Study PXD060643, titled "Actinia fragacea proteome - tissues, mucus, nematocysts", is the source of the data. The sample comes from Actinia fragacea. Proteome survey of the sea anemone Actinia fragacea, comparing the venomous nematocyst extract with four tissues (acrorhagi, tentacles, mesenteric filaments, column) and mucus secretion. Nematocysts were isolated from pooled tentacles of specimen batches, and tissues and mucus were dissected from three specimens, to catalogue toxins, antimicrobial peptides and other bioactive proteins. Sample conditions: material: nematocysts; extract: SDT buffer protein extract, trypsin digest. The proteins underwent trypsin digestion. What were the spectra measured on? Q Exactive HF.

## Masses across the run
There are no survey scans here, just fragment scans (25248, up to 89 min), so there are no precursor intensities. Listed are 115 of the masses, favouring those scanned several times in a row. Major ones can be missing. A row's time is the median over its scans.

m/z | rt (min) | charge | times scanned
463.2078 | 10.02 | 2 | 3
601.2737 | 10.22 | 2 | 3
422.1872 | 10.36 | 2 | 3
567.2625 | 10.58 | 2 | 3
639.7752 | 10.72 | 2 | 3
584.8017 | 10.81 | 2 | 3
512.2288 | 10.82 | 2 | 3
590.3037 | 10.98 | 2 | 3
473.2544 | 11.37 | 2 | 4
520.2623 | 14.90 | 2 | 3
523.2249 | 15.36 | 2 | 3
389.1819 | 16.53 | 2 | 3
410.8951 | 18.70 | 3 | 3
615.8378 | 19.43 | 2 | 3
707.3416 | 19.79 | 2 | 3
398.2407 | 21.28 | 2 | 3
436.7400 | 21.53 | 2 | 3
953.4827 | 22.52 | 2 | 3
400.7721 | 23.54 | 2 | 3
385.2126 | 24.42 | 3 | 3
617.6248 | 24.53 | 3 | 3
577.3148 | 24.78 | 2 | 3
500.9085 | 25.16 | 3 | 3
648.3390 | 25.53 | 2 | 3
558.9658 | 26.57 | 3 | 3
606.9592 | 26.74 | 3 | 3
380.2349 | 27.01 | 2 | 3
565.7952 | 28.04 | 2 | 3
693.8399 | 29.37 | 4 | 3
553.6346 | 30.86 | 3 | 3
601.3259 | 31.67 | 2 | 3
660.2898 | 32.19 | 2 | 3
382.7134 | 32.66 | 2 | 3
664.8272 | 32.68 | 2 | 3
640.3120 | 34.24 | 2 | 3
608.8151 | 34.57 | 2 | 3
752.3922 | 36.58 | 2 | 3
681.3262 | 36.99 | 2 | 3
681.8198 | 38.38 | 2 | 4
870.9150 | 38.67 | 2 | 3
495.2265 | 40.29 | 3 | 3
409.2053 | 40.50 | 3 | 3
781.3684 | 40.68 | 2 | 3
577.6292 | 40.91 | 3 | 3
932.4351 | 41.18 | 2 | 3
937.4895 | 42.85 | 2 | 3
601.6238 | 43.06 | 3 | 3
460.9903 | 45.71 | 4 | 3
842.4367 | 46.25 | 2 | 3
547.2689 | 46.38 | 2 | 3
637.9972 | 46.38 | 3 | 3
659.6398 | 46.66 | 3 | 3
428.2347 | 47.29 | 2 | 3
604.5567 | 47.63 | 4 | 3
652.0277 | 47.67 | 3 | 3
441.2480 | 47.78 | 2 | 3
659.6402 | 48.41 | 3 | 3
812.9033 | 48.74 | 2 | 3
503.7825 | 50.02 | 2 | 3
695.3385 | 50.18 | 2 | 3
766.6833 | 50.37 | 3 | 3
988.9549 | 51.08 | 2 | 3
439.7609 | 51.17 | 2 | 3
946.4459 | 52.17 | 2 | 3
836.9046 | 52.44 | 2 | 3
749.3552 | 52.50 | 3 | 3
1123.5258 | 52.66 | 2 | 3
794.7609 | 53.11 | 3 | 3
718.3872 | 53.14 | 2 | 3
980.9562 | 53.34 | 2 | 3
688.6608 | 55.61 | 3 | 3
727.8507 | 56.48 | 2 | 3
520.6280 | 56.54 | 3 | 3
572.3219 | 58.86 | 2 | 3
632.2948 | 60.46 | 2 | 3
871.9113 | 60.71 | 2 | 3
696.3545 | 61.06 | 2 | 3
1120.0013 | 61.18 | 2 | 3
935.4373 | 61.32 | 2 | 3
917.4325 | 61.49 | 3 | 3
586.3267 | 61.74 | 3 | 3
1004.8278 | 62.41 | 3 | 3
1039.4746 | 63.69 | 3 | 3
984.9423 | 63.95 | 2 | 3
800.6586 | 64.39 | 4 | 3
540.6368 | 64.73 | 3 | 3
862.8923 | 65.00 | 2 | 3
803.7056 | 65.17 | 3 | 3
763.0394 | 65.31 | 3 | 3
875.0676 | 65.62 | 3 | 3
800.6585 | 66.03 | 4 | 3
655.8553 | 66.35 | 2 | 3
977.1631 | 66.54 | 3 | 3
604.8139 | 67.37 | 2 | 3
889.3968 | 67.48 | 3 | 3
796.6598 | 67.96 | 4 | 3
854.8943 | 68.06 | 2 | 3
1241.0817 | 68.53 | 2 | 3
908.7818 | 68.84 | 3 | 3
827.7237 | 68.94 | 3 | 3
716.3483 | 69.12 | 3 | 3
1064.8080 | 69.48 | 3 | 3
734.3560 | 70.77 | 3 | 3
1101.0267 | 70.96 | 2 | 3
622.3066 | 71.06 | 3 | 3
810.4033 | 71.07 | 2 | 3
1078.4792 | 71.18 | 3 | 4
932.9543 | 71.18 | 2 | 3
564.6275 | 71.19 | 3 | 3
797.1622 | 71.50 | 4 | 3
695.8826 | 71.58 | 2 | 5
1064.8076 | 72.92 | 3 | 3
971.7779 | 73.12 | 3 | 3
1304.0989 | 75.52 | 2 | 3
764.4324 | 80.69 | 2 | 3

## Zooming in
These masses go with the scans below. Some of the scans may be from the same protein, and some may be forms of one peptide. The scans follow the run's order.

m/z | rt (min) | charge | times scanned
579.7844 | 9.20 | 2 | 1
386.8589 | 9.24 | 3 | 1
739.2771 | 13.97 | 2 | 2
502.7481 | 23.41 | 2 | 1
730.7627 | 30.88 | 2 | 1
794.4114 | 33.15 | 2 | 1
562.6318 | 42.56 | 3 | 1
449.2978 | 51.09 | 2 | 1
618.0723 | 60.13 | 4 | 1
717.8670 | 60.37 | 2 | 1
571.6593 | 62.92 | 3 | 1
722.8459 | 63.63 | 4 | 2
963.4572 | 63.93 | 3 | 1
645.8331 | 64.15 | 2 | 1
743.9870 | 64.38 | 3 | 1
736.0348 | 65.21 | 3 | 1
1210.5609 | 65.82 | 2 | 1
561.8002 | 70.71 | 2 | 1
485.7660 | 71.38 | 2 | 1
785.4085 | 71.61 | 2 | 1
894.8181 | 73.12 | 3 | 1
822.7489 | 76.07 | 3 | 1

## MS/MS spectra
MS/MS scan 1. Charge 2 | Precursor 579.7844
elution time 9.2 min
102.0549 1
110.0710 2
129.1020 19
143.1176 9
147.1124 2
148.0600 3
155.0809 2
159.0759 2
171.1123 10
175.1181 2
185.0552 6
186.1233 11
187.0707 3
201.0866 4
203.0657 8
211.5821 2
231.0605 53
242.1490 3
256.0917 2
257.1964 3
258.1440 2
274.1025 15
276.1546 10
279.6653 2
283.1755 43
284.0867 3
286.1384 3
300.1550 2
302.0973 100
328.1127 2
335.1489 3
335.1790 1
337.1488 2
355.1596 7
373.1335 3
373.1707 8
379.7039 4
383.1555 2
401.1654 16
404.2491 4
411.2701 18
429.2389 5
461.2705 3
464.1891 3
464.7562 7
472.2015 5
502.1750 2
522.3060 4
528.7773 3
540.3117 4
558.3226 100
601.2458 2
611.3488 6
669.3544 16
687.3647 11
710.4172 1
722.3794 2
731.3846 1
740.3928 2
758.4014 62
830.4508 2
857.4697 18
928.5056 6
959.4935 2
Best match: DDAVAEPGKKE, probability 0.99
Protein: Uncharacterized protein LOC116304096 (LOC116304096, A0A6P8IR66, Actinia tenebrosa)
What each peak is: 102.0549 -> imm(E), 143.1176 -> AV-CO internal, 148.0600 -> y1, 155.0809 -> PG internal, 159.0759 -> DA-CO internal, 171.1123 -> AV internal, 186.1233 -> GK internal, 187.0707 -> DA internal, 201.0866 -> AE internal, 203.0657 -> a2, 231.0605 -> b2, 242.1490 -> AVA internal, 257.1964 -> KK internal, 258.1440 -> y2-H2O, 274.1025 -> a3, 276.1546 -> y2, 279.6653 -> y5++, 283.1755 -> PGK internal, 284.0867 -> b3-H2O, 286.1384 -> DAV internal, 300.1550 -> VAE internal, 302.0973 -> b3, 335.1790 -> y6-H2O++, 355.1596 -> AEPG internal, 373.1707 -> a4, 379.7039 -> y7++, 383.1555 -> b4-H2O, 401.1654 -> b4, 404.2491 -> y3, 411.2701 -> PGKK internal, 429.2389 -> y8++, 461.2705 -> y4, 464.7562 -> y9++, 472.2015 -> b5, 540.3117 -> y5-H2O, 558.3226 -> y5, 601.2458 -> b6, 669.3544 -> y6-H2O, 687.3647 -> y6, 740.3928 -> y7-H2O, 758.4014 -> y7, 857.4697 -> y8, 928.5056 -> y9

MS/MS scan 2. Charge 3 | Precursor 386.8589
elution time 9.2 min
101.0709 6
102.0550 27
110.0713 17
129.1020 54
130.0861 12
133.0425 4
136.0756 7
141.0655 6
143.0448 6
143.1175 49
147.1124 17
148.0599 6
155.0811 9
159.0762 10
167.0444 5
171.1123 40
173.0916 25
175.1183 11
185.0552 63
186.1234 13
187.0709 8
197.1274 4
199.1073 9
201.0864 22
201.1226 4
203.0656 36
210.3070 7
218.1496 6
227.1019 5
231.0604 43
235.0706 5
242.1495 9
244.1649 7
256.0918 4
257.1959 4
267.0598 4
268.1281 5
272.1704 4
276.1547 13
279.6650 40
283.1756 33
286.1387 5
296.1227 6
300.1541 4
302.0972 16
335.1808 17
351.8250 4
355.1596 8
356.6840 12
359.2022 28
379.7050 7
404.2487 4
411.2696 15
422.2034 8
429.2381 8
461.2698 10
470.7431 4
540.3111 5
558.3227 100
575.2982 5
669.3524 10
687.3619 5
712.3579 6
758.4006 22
Same neutral mass as scan 1, in a different charge state and at about the same time. The peaks in common include that scan's y3, y4, y5, y5++, y6, y7, y7++ and y8++.
Best match: DDAVAEPGKKE, probability 0.99
Protein: Uncharacterized protein LOC116304096 (LOC116304096, A0A6P8IR66, Actinia tenebrosa)
What each peak is: 102.0550 -> imm(E), 148.0599 -> y1, 203.0656 -> a2, 231.0604 -> b2, 242.1495 -> AVA internal, 276.1547 -> y2, 279.6650 -> y5++, 283.1756 -> PGK internal, 286.1387 -> DAV internal, 300.1541 -> VAE internal, 302.0972 -> b3, 335.1808 -> y6-H2O++, 355.1596 -> AEPG internal, 379.7050 -> y7++, 404.2487 -> y3, 411.2696 -> PGKK internal, 429.2381 -> y8++, 461.2698 -> y4, 540.3111 -> y5-H2O, 558.3227 -> y5, 669.3524 -> y6-H2O, 687.3619 -> y6, 758.4006 -> y7

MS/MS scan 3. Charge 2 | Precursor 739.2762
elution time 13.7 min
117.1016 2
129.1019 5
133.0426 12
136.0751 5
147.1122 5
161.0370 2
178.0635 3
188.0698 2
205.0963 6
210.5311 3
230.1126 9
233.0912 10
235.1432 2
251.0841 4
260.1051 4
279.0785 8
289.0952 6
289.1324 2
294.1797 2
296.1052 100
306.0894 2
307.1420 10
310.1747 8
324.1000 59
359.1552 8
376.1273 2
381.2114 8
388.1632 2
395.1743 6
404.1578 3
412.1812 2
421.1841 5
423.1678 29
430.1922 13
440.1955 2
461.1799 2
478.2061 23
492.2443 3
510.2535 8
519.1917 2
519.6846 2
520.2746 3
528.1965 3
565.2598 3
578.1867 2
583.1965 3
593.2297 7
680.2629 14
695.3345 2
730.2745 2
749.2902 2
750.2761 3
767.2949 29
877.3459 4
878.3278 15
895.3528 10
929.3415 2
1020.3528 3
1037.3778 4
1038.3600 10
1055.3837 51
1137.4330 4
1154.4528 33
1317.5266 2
Best match: C(cam)YVC(cam)QSSDGNC(cam)K, probability 0.99
Protein: CD59 glycoprotein-like (LOC116291007, A0A6P8HMV9, Actinia tenebrosa)
What each peak is: 129.1019 -> y1-H2O, 133.0426 -> a1, 136.0751 -> imm(Y), 147.1122 -> y1, 260.1051 -> VC(cam) internal, 289.0952 -> C(cam)Q internal, 289.1324 -> y2-H2O, 296.1052 -> a2, 306.0894 -> b2-H2O, 307.1420 -> y2, 324.1000 -> b2, 376.1273 -> C(cam)QS internal, 388.1632 -> VC(cam)Q internal, 395.1743 -> a3, 404.1578 -> y3-NH3, 421.1841 -> y3, 423.1678 -> b3, 461.1799 -> y4-NH3, 478.2061 -> y4, 519.1917 -> y9-H2O++, 519.6846 -> y9-NH3++, 528.1965 -> y9++, 583.1965 -> b4, 593.2297 -> y5, 680.2629 -> y6, 730.2745 -> parent-H2O++, 749.2902 -> y7-H2O, 750.2761 -> y7-NH3, 767.2949 -> y7, 877.3459 -> y8-H2O, 878.3278 -> y8-NH3, 895.3528 -> y8, 1037.3778 -> y9-H2O, 1038.3600 -> y9-NH3, 1055.3837 -> y9, 1137.4330 -> y10-NH3, 1154.4528 -> y10

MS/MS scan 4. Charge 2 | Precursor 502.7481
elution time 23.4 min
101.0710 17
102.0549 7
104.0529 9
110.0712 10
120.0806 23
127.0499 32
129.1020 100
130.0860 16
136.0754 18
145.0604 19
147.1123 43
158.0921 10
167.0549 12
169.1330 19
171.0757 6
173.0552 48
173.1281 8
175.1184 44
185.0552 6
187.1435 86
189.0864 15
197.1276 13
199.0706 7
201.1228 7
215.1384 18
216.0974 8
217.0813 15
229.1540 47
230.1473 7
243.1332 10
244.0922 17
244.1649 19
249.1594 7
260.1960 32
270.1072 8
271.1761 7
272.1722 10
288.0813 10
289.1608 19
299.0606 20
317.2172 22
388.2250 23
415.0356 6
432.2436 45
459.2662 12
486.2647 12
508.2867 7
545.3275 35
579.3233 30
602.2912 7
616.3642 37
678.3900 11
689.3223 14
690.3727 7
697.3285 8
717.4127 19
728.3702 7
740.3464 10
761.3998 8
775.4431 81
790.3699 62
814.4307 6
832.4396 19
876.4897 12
Best match: DGAASEVDIK, probability 0.80; none of these, probability 0.20
Protein: RNA-binding protein Luc7-like 1 isoform X1 (LOC116286786, A0A6P8H0L2, Actinia tenebrosa), if the peptide is right
What each peak is: 102.0549 -> imm(E), 129.1020 -> y1-H2O, 130.0860 -> y1-NH3, 145.0604 -> a2, 147.1123 -> y1, 173.0552 -> b2, 216.0974 -> a3, 244.0922 -> b3, 260.1960 -> y2, 761.3998 -> y7, 814.4307 -> y8-H2O, 832.4396 -> y8

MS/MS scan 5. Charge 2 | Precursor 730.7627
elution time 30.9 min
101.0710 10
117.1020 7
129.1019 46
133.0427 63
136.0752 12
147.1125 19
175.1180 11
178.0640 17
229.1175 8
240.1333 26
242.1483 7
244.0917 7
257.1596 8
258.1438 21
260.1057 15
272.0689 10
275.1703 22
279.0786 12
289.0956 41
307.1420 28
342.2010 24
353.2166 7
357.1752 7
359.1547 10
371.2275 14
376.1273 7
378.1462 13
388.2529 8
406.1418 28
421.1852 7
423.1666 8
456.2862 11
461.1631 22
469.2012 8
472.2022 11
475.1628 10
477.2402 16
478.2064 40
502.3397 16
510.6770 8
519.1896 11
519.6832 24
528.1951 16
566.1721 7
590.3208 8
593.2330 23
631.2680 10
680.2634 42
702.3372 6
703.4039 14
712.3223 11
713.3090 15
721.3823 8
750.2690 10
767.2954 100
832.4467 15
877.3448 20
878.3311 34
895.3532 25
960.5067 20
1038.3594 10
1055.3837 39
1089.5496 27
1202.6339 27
Against scan 3, the neutral mass is about 17.03 Da lighter. Recurring here: that scan's y3, y4, y5, y6, y7, y8, y9 and y9++. Shifted by that mass: scan 3's b3 to 406.1418, b4 to 566.1721.
Best match: C(pyrocam)YVC(cam)QSSDGNC(cam)K, probability 0.70; none of these, probability 0.30
Protein: CD59 glycoprotein-like (LOC116291007, A0A6P8HMV9, Actinia tenebrosa), if the peptide is right
What each peak is: 101.0710 -> imm(Q), 129.1019 -> y1-H2O, 133.0427 -> imm(C(cam)), 136.0752 -> imm(Y), 147.1125 -> y1, 260.1057 -> VC(cam) internal, 279.0786 -> a2, 289.0956 -> C(cam)Q internal, 307.1420 -> y2, 376.1273 -> C(cam)QS internal, 378.1462 -> a3, 406.1418 -> b3, 421.1852 -> y3, 423.1666 -> YVC(cam) internal, 478.2064 -> y4, 519.1896 -> y9-H2O++, 519.6832 -> y9-NH3++, 528.1951 -> y9++, 566.1721 -> b4, 593.2330 -> y5, 680.2634 -> y6, 750.2690 -> y7-NH3, 767.2954 -> y7, 877.3448 -> y8-H2O, 878.3311 -> y8-NH3, 895.3532 -> y8, 1038.3594 -> y9-NH3, 1055.3837 -> y9

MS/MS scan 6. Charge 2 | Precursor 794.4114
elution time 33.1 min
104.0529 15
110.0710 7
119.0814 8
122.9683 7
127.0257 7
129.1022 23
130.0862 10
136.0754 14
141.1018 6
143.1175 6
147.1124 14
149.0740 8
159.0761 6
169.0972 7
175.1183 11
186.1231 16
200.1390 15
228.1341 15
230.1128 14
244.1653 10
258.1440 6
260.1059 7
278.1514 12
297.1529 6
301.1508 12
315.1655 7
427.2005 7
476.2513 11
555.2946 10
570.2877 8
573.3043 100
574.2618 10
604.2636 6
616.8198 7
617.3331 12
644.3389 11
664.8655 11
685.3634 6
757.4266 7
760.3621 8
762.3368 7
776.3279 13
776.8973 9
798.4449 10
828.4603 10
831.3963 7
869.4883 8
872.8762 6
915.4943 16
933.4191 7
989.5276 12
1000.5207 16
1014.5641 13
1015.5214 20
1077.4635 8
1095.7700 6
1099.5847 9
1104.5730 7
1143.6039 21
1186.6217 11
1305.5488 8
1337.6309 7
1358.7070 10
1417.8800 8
Best match: TQATSVMALQGQQPK, probability 0.99
Protein: Protein PRRC2C-like (LOC116297697, A0A6P8IAU6, Actinia tenebrosa)
What each peak is: 104.0529 -> imm(M), 129.1022 -> y1-H2O, 130.0862 -> y1-NH3, 147.1124 -> y1, 230.1128 -> b2, 244.1653 -> y2, 301.1508 -> b3, 570.2877 -> b6-H2O, 644.3389 -> y12++, 685.3634 -> y6, 798.4449 -> y7, 869.4883 -> y8, 1000.5207 -> y9, 1099.5847 -> y10, 1186.6217 -> y11, 1358.7070 -> y13

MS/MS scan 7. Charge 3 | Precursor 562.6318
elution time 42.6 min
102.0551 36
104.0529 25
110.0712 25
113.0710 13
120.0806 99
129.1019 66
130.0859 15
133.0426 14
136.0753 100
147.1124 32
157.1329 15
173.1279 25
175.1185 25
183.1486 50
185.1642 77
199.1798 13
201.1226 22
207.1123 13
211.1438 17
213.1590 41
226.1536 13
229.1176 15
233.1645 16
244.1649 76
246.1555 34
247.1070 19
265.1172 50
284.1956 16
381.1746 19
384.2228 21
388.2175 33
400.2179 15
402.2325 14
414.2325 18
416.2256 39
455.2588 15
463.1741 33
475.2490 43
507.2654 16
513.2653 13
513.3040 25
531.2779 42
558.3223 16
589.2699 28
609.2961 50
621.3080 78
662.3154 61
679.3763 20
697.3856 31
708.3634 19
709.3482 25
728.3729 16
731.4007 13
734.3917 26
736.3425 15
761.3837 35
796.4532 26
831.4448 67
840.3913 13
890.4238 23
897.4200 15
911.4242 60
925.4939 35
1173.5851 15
Best match: VGDKLPSVEVMEGTPK, probability 0.99
Protein: Peroxiredoxin-5 (LOC116306146, A0A6P8J1R1, Actinia tenebrosa)
What each peak is: 102.0551 -> imm(E), 104.0529 -> imm(M), 129.1019 -> a2, 130.0859 -> y1-NH3, 147.1124 -> y1, 226.1536 -> y2-H2O, 244.1649 -> y2, 384.2228 -> y4-H2O, 400.2179 -> b4, 402.2325 -> y4, 414.2325 -> GDKL internal, 513.2653 -> y5-H2O, 513.3040 -> b5, 531.2779 -> y5, 662.3154 -> y6, 679.3763 -> b7-H2O, 697.3856 -> b7, 761.3837 -> y7, 796.4532 -> b8, 890.4238 -> y8, 925.4939 -> b9, 1173.5851 -> y11

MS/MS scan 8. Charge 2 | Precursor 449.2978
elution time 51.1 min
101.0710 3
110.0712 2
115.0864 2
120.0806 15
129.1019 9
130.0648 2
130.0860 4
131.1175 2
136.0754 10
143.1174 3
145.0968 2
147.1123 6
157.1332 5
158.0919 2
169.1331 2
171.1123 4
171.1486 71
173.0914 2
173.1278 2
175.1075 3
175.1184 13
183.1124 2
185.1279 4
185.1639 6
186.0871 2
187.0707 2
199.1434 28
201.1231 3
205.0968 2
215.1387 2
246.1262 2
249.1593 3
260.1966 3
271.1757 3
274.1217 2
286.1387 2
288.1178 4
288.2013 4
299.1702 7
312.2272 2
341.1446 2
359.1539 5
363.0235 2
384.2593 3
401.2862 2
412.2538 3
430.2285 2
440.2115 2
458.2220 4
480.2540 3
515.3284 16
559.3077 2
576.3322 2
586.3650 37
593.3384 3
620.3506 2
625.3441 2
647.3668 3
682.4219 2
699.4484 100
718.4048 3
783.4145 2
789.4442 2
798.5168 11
Best match: VVLANILR, probability 0.99
Protein: Cytochrome P450 4V2-like (LOC116295183, A0A6P8I1N5, Actinia tenebrosa)
What each peak is: 157.1332 -> LA-CO internal, 158.0919 -> y1-NH3, 171.1486 -> a2, 175.1184 -> y1, 185.1279 -> LA internal, 186.0871 -> AN internal, 199.1434 -> b2, 271.1757 -> y2-NH3, 288.2013 -> y2, 299.1702 -> LAN internal, 312.2272 -> b3, 384.2593 -> y3-NH3, 401.2862 -> y3, 412.2538 -> LANI internal, 515.3284 -> y4, 586.3650 -> y5, 682.4219 -> y6-NH3, 699.4484 -> y6, 798.5168 -> y7

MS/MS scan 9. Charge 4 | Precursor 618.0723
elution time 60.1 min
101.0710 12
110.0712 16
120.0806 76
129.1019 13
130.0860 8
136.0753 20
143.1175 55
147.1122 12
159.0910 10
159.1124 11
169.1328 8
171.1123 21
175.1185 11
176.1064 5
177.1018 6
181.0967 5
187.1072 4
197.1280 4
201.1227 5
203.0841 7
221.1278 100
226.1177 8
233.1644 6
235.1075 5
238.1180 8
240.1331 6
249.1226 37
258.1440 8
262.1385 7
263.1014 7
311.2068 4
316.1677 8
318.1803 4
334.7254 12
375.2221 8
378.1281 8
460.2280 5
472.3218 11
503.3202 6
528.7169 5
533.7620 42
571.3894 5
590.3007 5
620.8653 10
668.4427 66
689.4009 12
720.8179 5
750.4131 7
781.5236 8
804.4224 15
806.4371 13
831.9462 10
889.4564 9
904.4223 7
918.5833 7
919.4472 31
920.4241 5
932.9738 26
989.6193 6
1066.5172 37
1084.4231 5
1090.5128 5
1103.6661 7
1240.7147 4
Best match: TFLGSVSDYC(cam)VHNAHIPVVVVR, probability 0.99
Protein: Uncharacterized protein LOC116304096 (LOC116304096, A0A6P8IR66, Actinia tenebrosa)
What each peak is: 110.0712 -> imm(H), 120.0806 -> imm(F), 136.0753 -> imm(Y), 159.1124 -> SV-CO internal, 169.1328 -> PV-CO internal, 175.1185 -> y1, 187.1072 -> SV internal, 197.1280 -> PV internal, 221.1278 -> a2, 240.1331 -> LGS-H2O internal, 249.1226 -> b2, 258.1440 -> LGS internal, 334.7254 -> y6++, 472.3218 -> y4, 571.3894 -> y5, 620.8653 -> y11++, 668.4427 -> y6, 750.4131 -> y13++, 781.5236 -> y7, 831.9462 -> y14++, 889.4564 -> y15++, 918.5833 -> y8, 932.9738 -> y16++, 989.6193 -> y9, 1103.6661 -> y10, 1240.7147 -> y11
Probably mixed in: GLFDDWKLDK (2+, m/z 618.82): 147.1122 -> y1, 171.1123 -> b2, 262.1385 -> y2, 318.1803 -> b3, 375.2221 -> y3, 503.3202 -> y4, 804.4224 -> y6, 919.4472 -> y7, 1066.5172 -> y8, 1090.5128 -> b9

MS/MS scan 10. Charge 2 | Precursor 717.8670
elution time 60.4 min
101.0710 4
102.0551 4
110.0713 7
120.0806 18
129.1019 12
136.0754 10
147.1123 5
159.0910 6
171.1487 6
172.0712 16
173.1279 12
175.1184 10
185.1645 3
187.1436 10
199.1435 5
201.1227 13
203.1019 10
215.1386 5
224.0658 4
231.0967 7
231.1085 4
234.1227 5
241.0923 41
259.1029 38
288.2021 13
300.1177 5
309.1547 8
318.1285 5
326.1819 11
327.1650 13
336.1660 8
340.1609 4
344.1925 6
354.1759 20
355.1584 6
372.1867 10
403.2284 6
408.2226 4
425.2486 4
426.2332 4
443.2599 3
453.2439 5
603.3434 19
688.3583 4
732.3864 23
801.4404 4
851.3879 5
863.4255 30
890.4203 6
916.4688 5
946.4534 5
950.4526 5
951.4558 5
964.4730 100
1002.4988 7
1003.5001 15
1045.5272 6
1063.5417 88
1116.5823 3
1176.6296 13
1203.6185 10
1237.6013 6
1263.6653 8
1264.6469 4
Best match: GNSIVTMESLDRI, probability 0.99
Protein: Small nuclear ribonucleoprotein G (LOC116308979, A0A6P8J6H9, Actinia tenebrosa)
What each peak is: 102.0551 -> imm(E), 172.0712 -> b2, 173.1279 -> SI-CO internal, 201.1227 -> SI internal, 231.1085 -> a3, 241.0923 -> b3-H2O, 259.1029 -> b3, 288.2021 -> y2, 344.1925 -> a4, 354.1759 -> b4-H2O, 355.1584 -> b4-NH3, 372.1867 -> b4, 403.2284 -> y3, 453.2439 -> b5-H2O, 603.3434 -> y5, 732.3864 -> y6, 863.4255 -> y7, 964.4730 -> y8, 1045.5272 -> y9-H2O, 1063.5417 -> y9, 1176.6296 -> y10, 1263.6653 -> y11

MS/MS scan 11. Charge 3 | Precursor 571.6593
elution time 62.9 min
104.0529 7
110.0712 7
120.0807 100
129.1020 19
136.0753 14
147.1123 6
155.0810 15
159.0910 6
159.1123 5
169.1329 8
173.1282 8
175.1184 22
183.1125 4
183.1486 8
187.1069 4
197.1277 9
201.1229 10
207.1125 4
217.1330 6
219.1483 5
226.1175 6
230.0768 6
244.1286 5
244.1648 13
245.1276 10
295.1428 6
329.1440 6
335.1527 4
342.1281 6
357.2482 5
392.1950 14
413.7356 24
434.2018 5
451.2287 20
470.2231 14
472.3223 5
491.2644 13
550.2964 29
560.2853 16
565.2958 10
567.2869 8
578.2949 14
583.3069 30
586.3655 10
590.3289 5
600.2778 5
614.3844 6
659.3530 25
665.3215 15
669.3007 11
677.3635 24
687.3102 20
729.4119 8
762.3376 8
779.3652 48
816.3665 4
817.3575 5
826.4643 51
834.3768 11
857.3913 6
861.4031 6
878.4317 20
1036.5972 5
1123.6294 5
Best match: VPFFVSPLPDEKLPK, probability 0.99
Protein: Tripeptidyl-peptidase 2 (LOC116291795, A0A6P8HGB2, Actinia tenebrosa)
What each peak is: 120.0807 -> imm(F), 129.1020 -> y1-H2O, 147.1123 -> y1, 169.1329 -> a2, 197.1277 -> b2, 244.1648 -> y2, 342.1281 -> PDE internal, 357.2482 -> y3, 392.1950 -> PFF internal, 413.7356 -> y7++, 470.2231 -> PDEK internal, 491.2644 -> b4, 578.2949 -> PFFVS internal, 583.3069 -> PDEKL internal, 590.3289 -> b5, 614.3844 -> y5, 659.3530 -> b6-H2O, 677.3635 -> b6, 729.4119 -> y6, 826.4643 -> y7, 1036.5972 -> y9, 1123.6294 -> y10

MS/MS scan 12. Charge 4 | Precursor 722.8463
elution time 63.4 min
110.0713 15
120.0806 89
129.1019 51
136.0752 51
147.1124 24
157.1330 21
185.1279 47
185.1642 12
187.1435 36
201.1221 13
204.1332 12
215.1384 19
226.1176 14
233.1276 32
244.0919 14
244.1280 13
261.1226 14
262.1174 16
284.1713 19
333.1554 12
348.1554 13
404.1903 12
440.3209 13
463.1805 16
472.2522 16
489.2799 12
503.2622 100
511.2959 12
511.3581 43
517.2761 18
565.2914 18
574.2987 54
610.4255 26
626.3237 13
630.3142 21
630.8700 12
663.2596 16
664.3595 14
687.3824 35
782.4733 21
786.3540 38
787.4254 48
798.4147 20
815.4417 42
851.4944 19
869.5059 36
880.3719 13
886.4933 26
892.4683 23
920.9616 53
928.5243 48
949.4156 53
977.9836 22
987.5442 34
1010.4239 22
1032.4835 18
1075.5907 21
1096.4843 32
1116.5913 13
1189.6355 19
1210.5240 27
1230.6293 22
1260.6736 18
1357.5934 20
Best match: KVVLAVDGSPYSDEAFNFYC(cam)DNLHK, probability 0.99
Protein: Uncharacterized protein LOC116304096 (LOC116304096, A0A6P8IR66, Actinia tenebrosa)
What each peak is: 110.0713 -> imm(H), 120.0806 -> imm(F), 129.1019 -> y1-H2O, 136.0752 -> imm(Y), 147.1124 -> y1, 284.1713 -> y2, 333.1554 -> AFN internal, 348.1554 -> SPY internal, 440.3209 -> b4, 463.1805 -> PYSD internal, 511.2959 -> y4, 511.3581 -> b5, 610.4255 -> b6, 626.3237 -> y5, 663.2596 -> PYSDEA internal, 782.4733 -> b8, 786.3540 -> y6, 851.4944 -> b9-H2O, 869.5059 -> b9, 880.3719 -> y14++, 949.4156 -> y7, 1010.4239 -> y16++, 1096.4843 -> y8, 1210.5240 -> y9, 1357.5934 -> y10

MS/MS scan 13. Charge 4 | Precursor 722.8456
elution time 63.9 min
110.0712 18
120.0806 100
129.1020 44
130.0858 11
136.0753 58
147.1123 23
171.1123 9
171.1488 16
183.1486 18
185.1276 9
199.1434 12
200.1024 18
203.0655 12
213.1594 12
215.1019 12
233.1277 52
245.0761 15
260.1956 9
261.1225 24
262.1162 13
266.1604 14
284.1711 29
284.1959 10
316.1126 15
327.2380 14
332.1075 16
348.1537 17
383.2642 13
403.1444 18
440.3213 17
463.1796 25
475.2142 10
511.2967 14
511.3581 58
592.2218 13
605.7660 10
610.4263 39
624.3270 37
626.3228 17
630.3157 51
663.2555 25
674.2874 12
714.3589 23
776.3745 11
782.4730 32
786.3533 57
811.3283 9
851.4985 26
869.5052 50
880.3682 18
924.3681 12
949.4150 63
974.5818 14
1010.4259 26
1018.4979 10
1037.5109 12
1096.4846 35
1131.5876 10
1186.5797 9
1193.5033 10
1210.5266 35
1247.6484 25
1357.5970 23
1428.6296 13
Same precursor as scan 12. Recurring here: that scan's y5, y6, y7, y8, y9, y10, y14++ and y16++.
Best match: KVVLAVDGSPYSDEAFNFYC(cam)DNLHK, probability 0.99
Protein: Uncharacterized protein LOC116304096 (LOC116304096, A0A6P8IR66, Actinia tenebrosa)
What each peak is: 110.0712 -> imm(H), 120.0806 -> imm(F), 129.1020 -> y1-H2O, 130.0858 -> y1-NH3, 136.0753 -> imm(Y), 147.1123 -> y1, 171.1123 -> AV internal, 171.1488 -> VV-CO internal, 185.1276 -> LA internal, 199.1434 -> VV internal, 203.0655 -> SD internal, 213.1594 -> VL internal, 215.1019 -> VD internal, 233.1277 -> PY-CO internal, 245.0761 -> DE internal, 261.1225 -> PY internal, 262.1162 -> FN internal, 266.1604 -> y2-H2O, 284.1711 -> y2, 284.1959 -> VLA internal, 316.1126 -> DEA internal, 327.2380 -> b3, 332.1075 -> SDE internal, 348.1537 -> SPY internal, 383.2642 -> VVLA internal, 403.1444 -> SDEA internal, 440.3213 -> b4, 463.1796 -> PYSD internal, 475.2142 -> y7++, 511.2967 -> y4, 511.3581 -> b5, 592.2218 -> PYSDE internal, 605.7660 -> y9++, 610.4263 -> b6, 626.3228 -> y5, 663.2555 -> PYSDEA internal, 782.4730 -> b8, 786.3533 -> y6, 851.4985 -> b9-H2O, 869.5052 -> b9, 880.3682 -> y14++, 949.4150 -> y7, 1010.4259 -> y16++, 1096.4846 -> y8, 1193.5033 -> y9-NH3, 1210.5266 -> y9, 1357.5970 -> y10, 1428.6296 -> y11

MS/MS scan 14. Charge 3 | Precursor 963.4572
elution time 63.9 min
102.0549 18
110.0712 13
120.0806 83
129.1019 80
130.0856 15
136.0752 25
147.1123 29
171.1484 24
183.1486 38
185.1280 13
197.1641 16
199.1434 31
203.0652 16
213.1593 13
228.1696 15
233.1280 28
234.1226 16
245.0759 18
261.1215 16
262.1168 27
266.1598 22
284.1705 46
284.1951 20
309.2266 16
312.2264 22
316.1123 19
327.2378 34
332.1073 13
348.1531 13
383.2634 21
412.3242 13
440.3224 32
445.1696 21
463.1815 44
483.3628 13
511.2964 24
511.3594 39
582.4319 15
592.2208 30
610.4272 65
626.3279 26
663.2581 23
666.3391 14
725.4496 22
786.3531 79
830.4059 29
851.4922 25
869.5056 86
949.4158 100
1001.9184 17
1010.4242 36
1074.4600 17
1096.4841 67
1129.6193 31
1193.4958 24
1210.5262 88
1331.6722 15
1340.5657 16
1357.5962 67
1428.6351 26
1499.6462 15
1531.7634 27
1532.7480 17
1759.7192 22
The same neutral mass as scan 13, in a different charge state and at about the same time. Recurring here: scan 13's y5, y6, y7, y8, y9, y10, y11 and y16++.
Best match: KVVLAVDGSPYSDEAFNFYC(cam)DNLHK, probability 0.99
Protein: Uncharacterized protein LOC116304096 (LOC116304096, A0A6P8IR66, Actinia tenebrosa)
What each peak is: 102.0549 -> imm(E), 110.0712 -> imm(H), 120.0806 -> imm(F), 129.1019 -> y1-H2O, 130.0856 -> y1-NH3, 136.0752 -> imm(Y), 147.1123 -> y1, 171.1484 -> VV-CO internal, 185.1280 -> LA internal, 199.1434 -> VV internal, 203.0652 -> SD internal, 213.1593 -> VL internal, 228.1696 -> b2, 233.1280 -> PY-CO internal, 234.1226 -> FN-CO internal, 245.0759 -> DE internal, 261.1215 -> PY internal, 262.1168 -> FN internal, 266.1598 -> y2-H2O, 284.1705 -> y2, 284.1951 -> VLA internal, 309.2266 -> b3-H2O, 312.2264 -> VVL internal, 316.1123 -> DEA internal, 327.2378 -> b3, 332.1073 -> SDE internal, 348.1531 -> SPY internal, 383.2634 -> VVLA internal, 412.3242 -> a4, 440.3224 -> b4, 463.1815 -> PYSD internal, 483.3628 -> a5, 511.2964 -> y4, 511.3594 -> b5, 582.4319 -> a6, 592.2208 -> PYSDE internal, 610.4272 -> b6, 626.3279 -> y5, 663.2581 -> PYSDEA internal, 666.3391 -> b13++, 725.4496 -> b7, 786.3531 -> y6, 851.4922 -> b9-H2O, 869.5056 -> b9, 949.4158 -> y7, 1001.9184 -> y16-NH3++, 1010.4242 -> y16++, 1096.4841 -> y8, 1129.6193 -> b11, 1193.4958 -> y9-NH3, 1210.5262 -> y9, 1331.6722 -> b13, 1340.5657 -> y10-NH3, 1357.5962 -> y10, 1428.6351 -> y11, 1531.7634 -> b15, 1759.7192 -> y14

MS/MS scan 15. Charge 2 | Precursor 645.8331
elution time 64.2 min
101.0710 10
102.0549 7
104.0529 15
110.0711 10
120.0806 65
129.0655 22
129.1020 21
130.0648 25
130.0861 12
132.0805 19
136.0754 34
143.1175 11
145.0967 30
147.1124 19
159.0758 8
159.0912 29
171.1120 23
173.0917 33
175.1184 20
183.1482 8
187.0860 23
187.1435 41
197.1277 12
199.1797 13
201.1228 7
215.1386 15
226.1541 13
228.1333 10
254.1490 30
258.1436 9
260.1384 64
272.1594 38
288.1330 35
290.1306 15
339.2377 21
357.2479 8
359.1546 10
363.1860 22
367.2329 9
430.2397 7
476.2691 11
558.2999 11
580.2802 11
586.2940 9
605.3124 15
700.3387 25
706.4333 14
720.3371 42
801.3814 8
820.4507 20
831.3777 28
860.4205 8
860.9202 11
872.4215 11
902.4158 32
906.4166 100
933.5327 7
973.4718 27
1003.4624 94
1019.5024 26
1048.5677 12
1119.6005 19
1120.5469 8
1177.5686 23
Best match: LGTLWDELSEK, probability 0.99
Protein: Tripeptidyl-peptidase 2 (LOC116291795, A0A6P8HGB2, Actinia tenebrosa)
What each peak is: 102.0549 -> imm(E), 129.1020 -> y1-H2O, 130.0861 -> y1-NH3, 143.1175 -> a2, 147.1124 -> y1, 159.0912 -> imm(W), 171.1120 -> b2, 254.1490 -> b3-H2O, 258.1436 -> y2-H2O, 272.1594 -> b3, 363.1860 -> y3, 367.2329 -> b4-H2O, 476.2691 -> y4, 580.2802 -> y10-H2O++, 605.3124 -> y5, 720.3371 -> y6, 906.4166 -> y7, 1019.5024 -> y8, 1120.5469 -> y9, 1177.5686 -> y10
Probably mixed in: TWTAMNTYFR (2+, m/z 645.80): 175.1184 -> y1, 288.1330 -> b2, 586.2940 -> y4, 700.3387 -> y5, 831.3777 -> y6, 902.4158 -> y7, 1003.4624 -> y8

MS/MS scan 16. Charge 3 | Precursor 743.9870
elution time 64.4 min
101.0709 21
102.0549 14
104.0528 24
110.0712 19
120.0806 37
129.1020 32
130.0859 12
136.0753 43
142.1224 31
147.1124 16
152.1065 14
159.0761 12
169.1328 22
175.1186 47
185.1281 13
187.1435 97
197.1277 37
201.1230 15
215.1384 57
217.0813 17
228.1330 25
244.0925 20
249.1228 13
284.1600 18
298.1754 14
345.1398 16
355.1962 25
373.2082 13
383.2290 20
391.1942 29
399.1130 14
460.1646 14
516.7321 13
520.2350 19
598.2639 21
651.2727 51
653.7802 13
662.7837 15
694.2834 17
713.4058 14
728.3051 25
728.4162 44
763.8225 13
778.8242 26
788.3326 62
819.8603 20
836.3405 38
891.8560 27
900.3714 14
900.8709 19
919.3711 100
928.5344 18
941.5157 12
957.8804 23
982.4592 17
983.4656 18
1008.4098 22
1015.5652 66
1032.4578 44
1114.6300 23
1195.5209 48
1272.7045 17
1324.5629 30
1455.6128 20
Best match: LTTDQDTMEYIMHMETDR, probability 0.99
Protein: THAP domain-containing protein 4-like (LOC116291169, A0A6P8HNA9, Actinia tenebrosa)
What each peak is: 101.0709 -> imm(Q), 102.0549 -> imm(E), 104.0528 -> imm(M), 110.0712 -> imm(H), 136.0753 -> imm(Y), 175.1186 -> y1, 187.1435 -> a2, 197.1277 -> b2-H2O, 215.1384 -> b2, 217.0813 -> TD internal, 244.0925 -> DQ internal, 298.1754 -> b3-H2O, 345.1398 -> TDQ internal, 391.1942 -> y3, 460.1646 -> TDQD internal, 516.7321 -> y8++, 520.2350 -> y4, 598.2639 -> y9++, 651.2727 -> y5, 653.7802 -> y10-H2O++, 662.7837 -> y10++, 728.3051 -> y11++, 778.8242 -> y12++, 788.3326 -> y6, 836.3405 -> y13++, 891.8560 -> y14-NH3++, 900.3714 -> y14++, 900.8709 -> y14++ M+1, 919.3711 -> y7, 957.8804 -> y15++, 1008.4098 -> y16++, 1032.4578 -> y8, 1195.5209 -> y9, 1324.5629 -> y10, 1455.6128 -> y11

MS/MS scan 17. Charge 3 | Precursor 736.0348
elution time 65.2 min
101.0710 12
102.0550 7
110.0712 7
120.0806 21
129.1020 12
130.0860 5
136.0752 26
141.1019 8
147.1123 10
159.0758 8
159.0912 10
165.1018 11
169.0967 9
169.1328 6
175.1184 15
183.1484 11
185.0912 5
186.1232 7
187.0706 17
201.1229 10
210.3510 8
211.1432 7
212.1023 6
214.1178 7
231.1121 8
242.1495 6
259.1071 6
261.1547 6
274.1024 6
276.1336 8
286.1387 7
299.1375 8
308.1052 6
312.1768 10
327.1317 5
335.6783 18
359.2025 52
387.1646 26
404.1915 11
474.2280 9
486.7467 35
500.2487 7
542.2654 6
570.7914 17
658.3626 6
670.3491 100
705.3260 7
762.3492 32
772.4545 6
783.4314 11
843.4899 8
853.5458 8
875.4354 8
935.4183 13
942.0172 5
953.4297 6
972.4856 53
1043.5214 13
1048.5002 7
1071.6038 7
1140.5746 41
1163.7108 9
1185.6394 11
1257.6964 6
Best match: none found

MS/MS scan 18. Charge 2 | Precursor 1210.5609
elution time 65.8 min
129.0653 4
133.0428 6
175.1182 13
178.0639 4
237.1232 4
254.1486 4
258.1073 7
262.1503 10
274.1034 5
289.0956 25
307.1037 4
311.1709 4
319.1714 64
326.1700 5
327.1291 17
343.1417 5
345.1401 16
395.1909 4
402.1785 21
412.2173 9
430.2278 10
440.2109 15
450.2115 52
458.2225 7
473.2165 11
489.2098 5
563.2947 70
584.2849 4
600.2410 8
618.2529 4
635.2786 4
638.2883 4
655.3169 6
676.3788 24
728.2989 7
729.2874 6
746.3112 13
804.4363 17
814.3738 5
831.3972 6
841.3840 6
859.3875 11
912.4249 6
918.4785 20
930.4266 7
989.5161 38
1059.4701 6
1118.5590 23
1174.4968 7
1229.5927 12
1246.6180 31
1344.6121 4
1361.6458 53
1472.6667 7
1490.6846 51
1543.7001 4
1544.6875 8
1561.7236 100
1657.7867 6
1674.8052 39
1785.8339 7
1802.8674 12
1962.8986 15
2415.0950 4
Best match: AGESIC(cam)QLAEDQEANQILMGSR, probability 0.99
Protein: Universal stress protein A-like protein (LOC116304095, A0A6P8ITR2, Actinia tenebrosa)
What each peak is: 129.0653 -> b2, 133.0428 -> imm(C(cam)), 175.1182 -> y1, 258.1073 -> b3, 262.1503 -> y2, 274.1034 -> GES internal, 289.0956 -> C(cam)Q internal, 319.1714 -> y3, 327.1291 -> b4-H2O, 345.1401 -> b4, 402.1785 -> IC(cam)Q internal, 430.2278 -> a5, 440.2109 -> b5-H2O, 450.2115 -> y4, 458.2225 -> b5, 473.2165 -> C(cam)QLA internal, 489.2098 -> SIC(cam)Q internal, 563.2947 -> y5, 600.2410 -> b6-H2O, 618.2529 -> b6, 676.3788 -> y6, 728.2989 -> b7-H2O, 729.2874 -> b7-NH3, 746.3112 -> b7, 804.4363 -> y7, 831.3972 -> a8, 841.3840 -> b8-H2O, 859.3875 -> b8, 912.4249 -> b9-H2O, 918.4785 -> y8, 930.4266 -> b9, 989.5161 -> y9, 1059.4701 -> b10, 1118.5590 -> y10, 1174.4968 -> b11, 1229.5927 -> y11-NH3, 1246.6180 -> y11, 1344.6121 -> y12-NH3, 1361.6458 -> y12, 1472.6667 -> y13-H2O, 1490.6846 -> y13, 1543.7001 -> y14-H2O, 1544.6875 -> y14-NH3, 1561.7236 -> y14, 1657.7867 -> y15-NH3, 1674.8052 -> y15, 1785.8339 -> y16-NH3, 1802.8674 -> y16, 1962.8986 -> y17

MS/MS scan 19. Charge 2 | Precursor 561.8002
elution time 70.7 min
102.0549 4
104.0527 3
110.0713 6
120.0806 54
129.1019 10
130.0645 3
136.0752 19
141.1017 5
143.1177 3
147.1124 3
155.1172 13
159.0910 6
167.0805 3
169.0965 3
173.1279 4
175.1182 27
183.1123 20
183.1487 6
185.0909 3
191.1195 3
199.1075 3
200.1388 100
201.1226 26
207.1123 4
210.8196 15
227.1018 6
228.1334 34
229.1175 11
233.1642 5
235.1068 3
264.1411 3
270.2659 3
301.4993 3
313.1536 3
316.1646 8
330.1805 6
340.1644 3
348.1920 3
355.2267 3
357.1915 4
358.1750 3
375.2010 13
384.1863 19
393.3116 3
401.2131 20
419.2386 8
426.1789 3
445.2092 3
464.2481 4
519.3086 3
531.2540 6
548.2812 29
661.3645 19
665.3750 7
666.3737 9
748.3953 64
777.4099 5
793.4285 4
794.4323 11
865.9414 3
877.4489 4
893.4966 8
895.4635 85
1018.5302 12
Best match: NLFSLFPER, probability 0.99
Protein: Tripeptidyl-peptidase 2 (LOC116291795, A0A6P8HGB2, Actinia tenebrosa)
What each peak is: 102.0549 -> imm(E), 120.0806 -> imm(F), 173.1279 -> SL-CO internal, 175.1182 -> y1, 183.1123 -> SL-H2O internal, 199.1075 -> PE-CO internal, 200.1388 -> a2, 201.1226 -> SL internal, 207.1123 -> FS-CO internal, 227.1018 -> PE internal, 228.1334 -> b2, 235.1068 -> FS internal, 330.1805 -> LFS-H2O internal, 348.1920 -> LFS internal, 357.1915 -> b3-H2O, 358.1750 -> b3-NH3, 375.2010 -> b3, 384.1863 -> y3-NH3, 401.2131 -> y3, 445.2092 -> b4-NH3, 531.2540 -> y4-NH3, 548.2812 -> y4, 661.3645 -> y5, 748.3953 -> y6, 877.4489 -> y7-H2O, 895.4635 -> y7

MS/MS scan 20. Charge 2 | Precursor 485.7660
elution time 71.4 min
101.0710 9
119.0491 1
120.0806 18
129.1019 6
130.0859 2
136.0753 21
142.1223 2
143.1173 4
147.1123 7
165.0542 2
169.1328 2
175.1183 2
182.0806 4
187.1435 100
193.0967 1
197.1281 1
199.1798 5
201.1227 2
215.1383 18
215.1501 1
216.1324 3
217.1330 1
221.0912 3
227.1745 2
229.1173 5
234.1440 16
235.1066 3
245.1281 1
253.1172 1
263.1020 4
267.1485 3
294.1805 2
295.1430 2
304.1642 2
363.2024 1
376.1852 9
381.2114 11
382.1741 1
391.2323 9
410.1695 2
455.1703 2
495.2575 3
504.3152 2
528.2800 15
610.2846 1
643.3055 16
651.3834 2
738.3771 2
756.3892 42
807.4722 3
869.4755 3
Best match: TLLDFFSK, probability 0.99
Protein: Uncharacterized protein LOC116308747 (LOC116308747, A0A6P8J5U4, Actinia tenebrosa)
What each peak is: 120.0806 -> imm(F), 129.1019 -> y1-H2O, 130.0859 -> y1-NH3, 147.1123 -> y1, 187.1435 -> a2, 197.1281 -> b2-H2O, 199.1798 -> LL-CO internal, 201.1227 -> LD-CO internal, 215.1383 -> b2, 216.1324 -> y2-H2O, 227.1745 -> LL internal, 229.1173 -> LD internal, 234.1440 -> y2, 235.1066 -> FS internal, 263.1020 -> DF internal, 267.1485 -> FF-CO internal, 295.1430 -> FF internal, 363.2024 -> y3-H2O, 376.1852 -> LDF internal, 381.2114 -> y3, 382.1741 -> FFS internal, 410.1695 -> DFF internal, 528.2800 -> y4, 643.3055 -> y5, 738.3771 -> y6-H2O, 756.3892 -> y6, 869.4755 -> y7

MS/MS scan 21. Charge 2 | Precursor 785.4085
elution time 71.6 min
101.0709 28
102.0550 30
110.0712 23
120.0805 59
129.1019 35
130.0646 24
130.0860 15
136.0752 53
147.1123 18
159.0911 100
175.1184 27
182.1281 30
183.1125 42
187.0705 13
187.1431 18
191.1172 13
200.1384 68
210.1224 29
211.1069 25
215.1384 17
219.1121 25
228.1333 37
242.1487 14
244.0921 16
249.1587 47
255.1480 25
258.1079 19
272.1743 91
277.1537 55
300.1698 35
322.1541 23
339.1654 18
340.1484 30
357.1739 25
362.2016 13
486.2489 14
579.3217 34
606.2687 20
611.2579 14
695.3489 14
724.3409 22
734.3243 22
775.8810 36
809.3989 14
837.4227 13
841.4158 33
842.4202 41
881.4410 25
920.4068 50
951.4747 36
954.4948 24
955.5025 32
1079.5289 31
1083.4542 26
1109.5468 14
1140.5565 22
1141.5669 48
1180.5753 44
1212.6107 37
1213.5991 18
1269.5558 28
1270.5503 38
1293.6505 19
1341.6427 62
Best match: LYLTQNLLC(cam)FER, probability 0.99
Protein: GRAM domain-containing protein 4-like (LOC116304899, A0A6P8IWY4, Actinia tenebrosa)
What each peak is: 101.0709 -> imm(Q), 102.0550 -> imm(E), 120.0805 -> imm(F), 136.0752 -> imm(Y), 175.1184 -> y1, 249.1587 -> a2, 277.1537 -> b2, 611.2579 -> y4, 724.3409 -> y5, 837.4227 -> y6, 951.4747 -> y7, 1079.5289 -> y8, 1180.5753 -> y9, 1293.6505 -> y10

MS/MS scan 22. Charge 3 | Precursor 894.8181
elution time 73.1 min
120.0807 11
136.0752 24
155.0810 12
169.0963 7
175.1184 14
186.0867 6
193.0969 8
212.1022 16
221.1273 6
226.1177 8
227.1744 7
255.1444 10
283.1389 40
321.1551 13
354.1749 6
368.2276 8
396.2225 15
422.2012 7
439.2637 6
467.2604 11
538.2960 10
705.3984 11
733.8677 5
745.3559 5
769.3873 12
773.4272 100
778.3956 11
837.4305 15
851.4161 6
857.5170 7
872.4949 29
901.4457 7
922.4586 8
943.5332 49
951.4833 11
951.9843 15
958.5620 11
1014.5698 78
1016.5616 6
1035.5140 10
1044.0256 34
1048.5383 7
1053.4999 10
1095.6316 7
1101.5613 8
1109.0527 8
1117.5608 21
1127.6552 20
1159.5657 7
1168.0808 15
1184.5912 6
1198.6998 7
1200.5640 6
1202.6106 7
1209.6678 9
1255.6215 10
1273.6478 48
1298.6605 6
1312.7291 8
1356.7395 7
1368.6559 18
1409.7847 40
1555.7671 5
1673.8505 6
Best match: GPAPDGHLGVSITAPGGAIAAVPTWTLR, probability 0.99
Protein: Tripeptidyl-peptidase 2 (LOC116291795, A0A6P8HGB2, Actinia tenebrosa)
What each peak is: 155.0810 -> b2, 169.0963 -> PA internal, 175.1184 -> y1, 186.0867 -> GGA internal, 212.1022 -> PGG internal, 226.1177 -> b3, 283.1389 -> APGG internal, 396.2225 -> PGGAI internal, 467.2604 -> PGGAIA internal, 705.3984 -> y14++, 733.8677 -> b17-H2O++, 745.3559 -> b8, 769.3873 -> b18-H2O++, 773.4272 -> y6, 778.3956 -> b18++, 872.4949 -> y7, 901.4457 -> b10, 943.5332 -> y8, 1014.5698 -> y9, 1101.5613 -> b12, 1127.6552 -> y10, 1184.5912 -> b13-H2O, 1198.6998 -> y11, 1202.6106 -> b13, 1273.6478 -> b14, 1312.7291 -> y13, 1409.7847 -> y14, 1555.7671 -> b18

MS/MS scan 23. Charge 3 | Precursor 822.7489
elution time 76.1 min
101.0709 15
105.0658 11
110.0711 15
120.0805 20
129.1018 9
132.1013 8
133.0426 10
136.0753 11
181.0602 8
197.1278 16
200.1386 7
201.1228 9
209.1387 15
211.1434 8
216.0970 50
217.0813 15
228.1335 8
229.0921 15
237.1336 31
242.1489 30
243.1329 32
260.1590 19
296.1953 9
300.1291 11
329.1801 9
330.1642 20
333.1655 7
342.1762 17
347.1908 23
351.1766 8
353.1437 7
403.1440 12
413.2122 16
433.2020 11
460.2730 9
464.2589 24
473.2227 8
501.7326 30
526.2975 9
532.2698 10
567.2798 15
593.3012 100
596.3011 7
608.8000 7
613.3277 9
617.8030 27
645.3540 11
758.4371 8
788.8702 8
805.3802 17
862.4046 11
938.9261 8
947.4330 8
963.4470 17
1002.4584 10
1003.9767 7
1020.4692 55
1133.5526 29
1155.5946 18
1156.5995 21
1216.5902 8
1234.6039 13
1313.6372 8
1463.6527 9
Best match: HVNIEPDGTGLTC(cam)SLANNILSQL, probability 0.99
Protein: Peroxiredoxin-5 (LOC116306146, A0A6P8J1R1, Actinia tenebrosa)
What each peak is: 101.0709 -> imm(Q), 110.0711 -> imm(H), 132.1013 -> y1, 133.0426 -> imm(C(cam)), 200.1386 -> NI-CO internal, 201.1228 -> SL internal, 209.1387 -> a2, 216.0970 -> SQ internal, 228.1335 -> NI internal, 229.0921 -> NN internal, 237.1336 -> b2, 242.1489 -> y2-H2O, 243.1329 -> y2-NH3, 260.1590 -> y2, 300.1291 -> ANN internal, 329.1801 -> y3-H2O, 330.1642 -> y3-NH3, 333.1655 -> b3-H2O, 342.1762 -> NNI internal, 347.1908 -> y3, 351.1766 -> b3, 413.2122 -> LANN internal, 460.2730 -> y4, 464.2589 -> b4, 473.2227 -> b9-H2O++, 501.7326 -> b10-H2O++, 567.2798 -> b11++, 593.3012 -> b5, 608.8000 -> b12-H2O++, 617.8030 -> b12++, 788.8702 -> b15-H2O++, 805.3802 -> b7, 862.4046 -> b8, 938.9261 -> b18-NH3++, 947.4330 -> b18++, 963.4470 -> b9, 1002.4584 -> b10-H2O, 1003.9767 -> b19++, 1020.4692 -> b10, 1133.5526 -> b11, 1216.5902 -> b12-H2O, 1234.6039 -> b12, 1463.6527 -> b14-H2O

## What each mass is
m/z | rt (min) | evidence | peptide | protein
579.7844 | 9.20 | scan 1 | DDAVAEPGKKE | Uncharacterized protein LOC116304096 (A0A6P8IR66)
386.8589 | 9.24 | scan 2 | DDAVAEPGKKE | Uncharacterized protein LOC116304096 (A0A6P8IR66)
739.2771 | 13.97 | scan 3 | C(cam)YVC(cam)QSSDGNC(cam)K | CD59 glycoprotein-like (A0A6P8HMV9)
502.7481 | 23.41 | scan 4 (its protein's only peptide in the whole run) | DGAASEVDIK (uncertain) | RNA-binding protein Luc7-like 1 isoform X1 (A0A6P8H0L2), if the peptide is right (rests on one peptide)
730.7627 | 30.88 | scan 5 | C(pyrocam)YVC(cam)QSSDGNC(cam)K (uncertain) | CD59 glycoprotein-like (A0A6P8HMV9), if the peptide is right
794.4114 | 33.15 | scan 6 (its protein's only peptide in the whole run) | TQATSVMALQGQQPK | Protein PRRC2C-like (A0A6P8IAU6) (rests on one peptide)
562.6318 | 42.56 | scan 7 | VGDKLPSVEVMEGTPK | Peroxiredoxin-5 (A0A6P8J1R1)
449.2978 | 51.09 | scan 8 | VVLANILR | Cytochrome P450 4V2-like (A0A6P8I1N5)
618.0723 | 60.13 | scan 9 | TFLGSVSDYC(cam)VHNAHIPVVVVR | Uncharacterized protein LOC116304096 (A0A6P8IR66)
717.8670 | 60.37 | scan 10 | GNSIVTMESLDRI | Small nuclear ribonucleoprotein G (A0A6P8J6H9)
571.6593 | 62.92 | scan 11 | VPFFVSPLPDEKLPK | Tripeptidyl-peptidase 2 (A0A6P8HGB2)
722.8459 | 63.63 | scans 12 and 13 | KVVLAVDGSPYSDEAFNFYC(cam)DNLHK | Uncharacterized protein LOC116304096 (A0A6P8IR66)
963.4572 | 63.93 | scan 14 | KVVLAVDGSPYSDEAFNFYC(cam)DNLHK | Uncharacterized protein LOC116304096 (A0A6P8IR66)
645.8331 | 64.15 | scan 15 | LGTLWDELSEK | Tripeptidyl-peptidase 2 (A0A6P8HGB2)
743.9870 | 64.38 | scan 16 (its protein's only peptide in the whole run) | LTTDQDTMEYIMHMETDR | THAP domain-containing protein 4-like (A0A6P8HNA9) (rests on one peptide)
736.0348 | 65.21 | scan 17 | unassigned | -
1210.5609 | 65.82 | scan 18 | AGESIC(cam)QLAEDQEANQILMGSR | Universal stress protein A-like protein (A0A6P8ITR2)
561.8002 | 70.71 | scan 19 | NLFSLFPER | Tripeptidyl-peptidase 2 (A0A6P8HGB2)
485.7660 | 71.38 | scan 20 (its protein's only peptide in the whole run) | TLLDFFSK | Uncharacterized protein LOC116308747 (A0A6P8J5U4) (rests on one peptide)
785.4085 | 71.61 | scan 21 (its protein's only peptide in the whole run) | LYLTQNLLC(cam)FER | GRAM domain-containing protein 4-like (A0A6P8IWY4) (rests on one peptide)
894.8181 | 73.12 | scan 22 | GPAPDGHLGVSITAPGGAIAAVPTWTLR | Tripeptidyl-peptidase 2 (A0A6P8HGB2)
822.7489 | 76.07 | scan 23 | HVNIEPDGTGLTC(cam)SLANNILSQL | Peroxiredoxin-5 (A0A6P8J1R1)

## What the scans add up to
- Scans 1, 2, 9, 12, 13 and 14: 3 peptides of Uncharacterized protein LOC116304096 (LOC116304096, A0A6P8IR66, Actinia tenebrosa). These scans cover residues 5-29, 132-153 and 158-168 of its 168 residues.
- Scans 7 and 23: 2 peptides of Peroxiredoxin-5 (LOC116306146, A0A6P8J1R1, Actinia tenebrosa). These scans cover residues 38-53 and 170-192 of its 192 residues.
- Scans 11, 15, 19 and 22: 4 peptides of Tripeptidyl-peptidase 2 (LOC116291795, A0A6P8HGB2, Actinia tenebrosa). These scans cover residues 114-122, 413-440, 947-961 and 1031-1041 of its 1247 residues.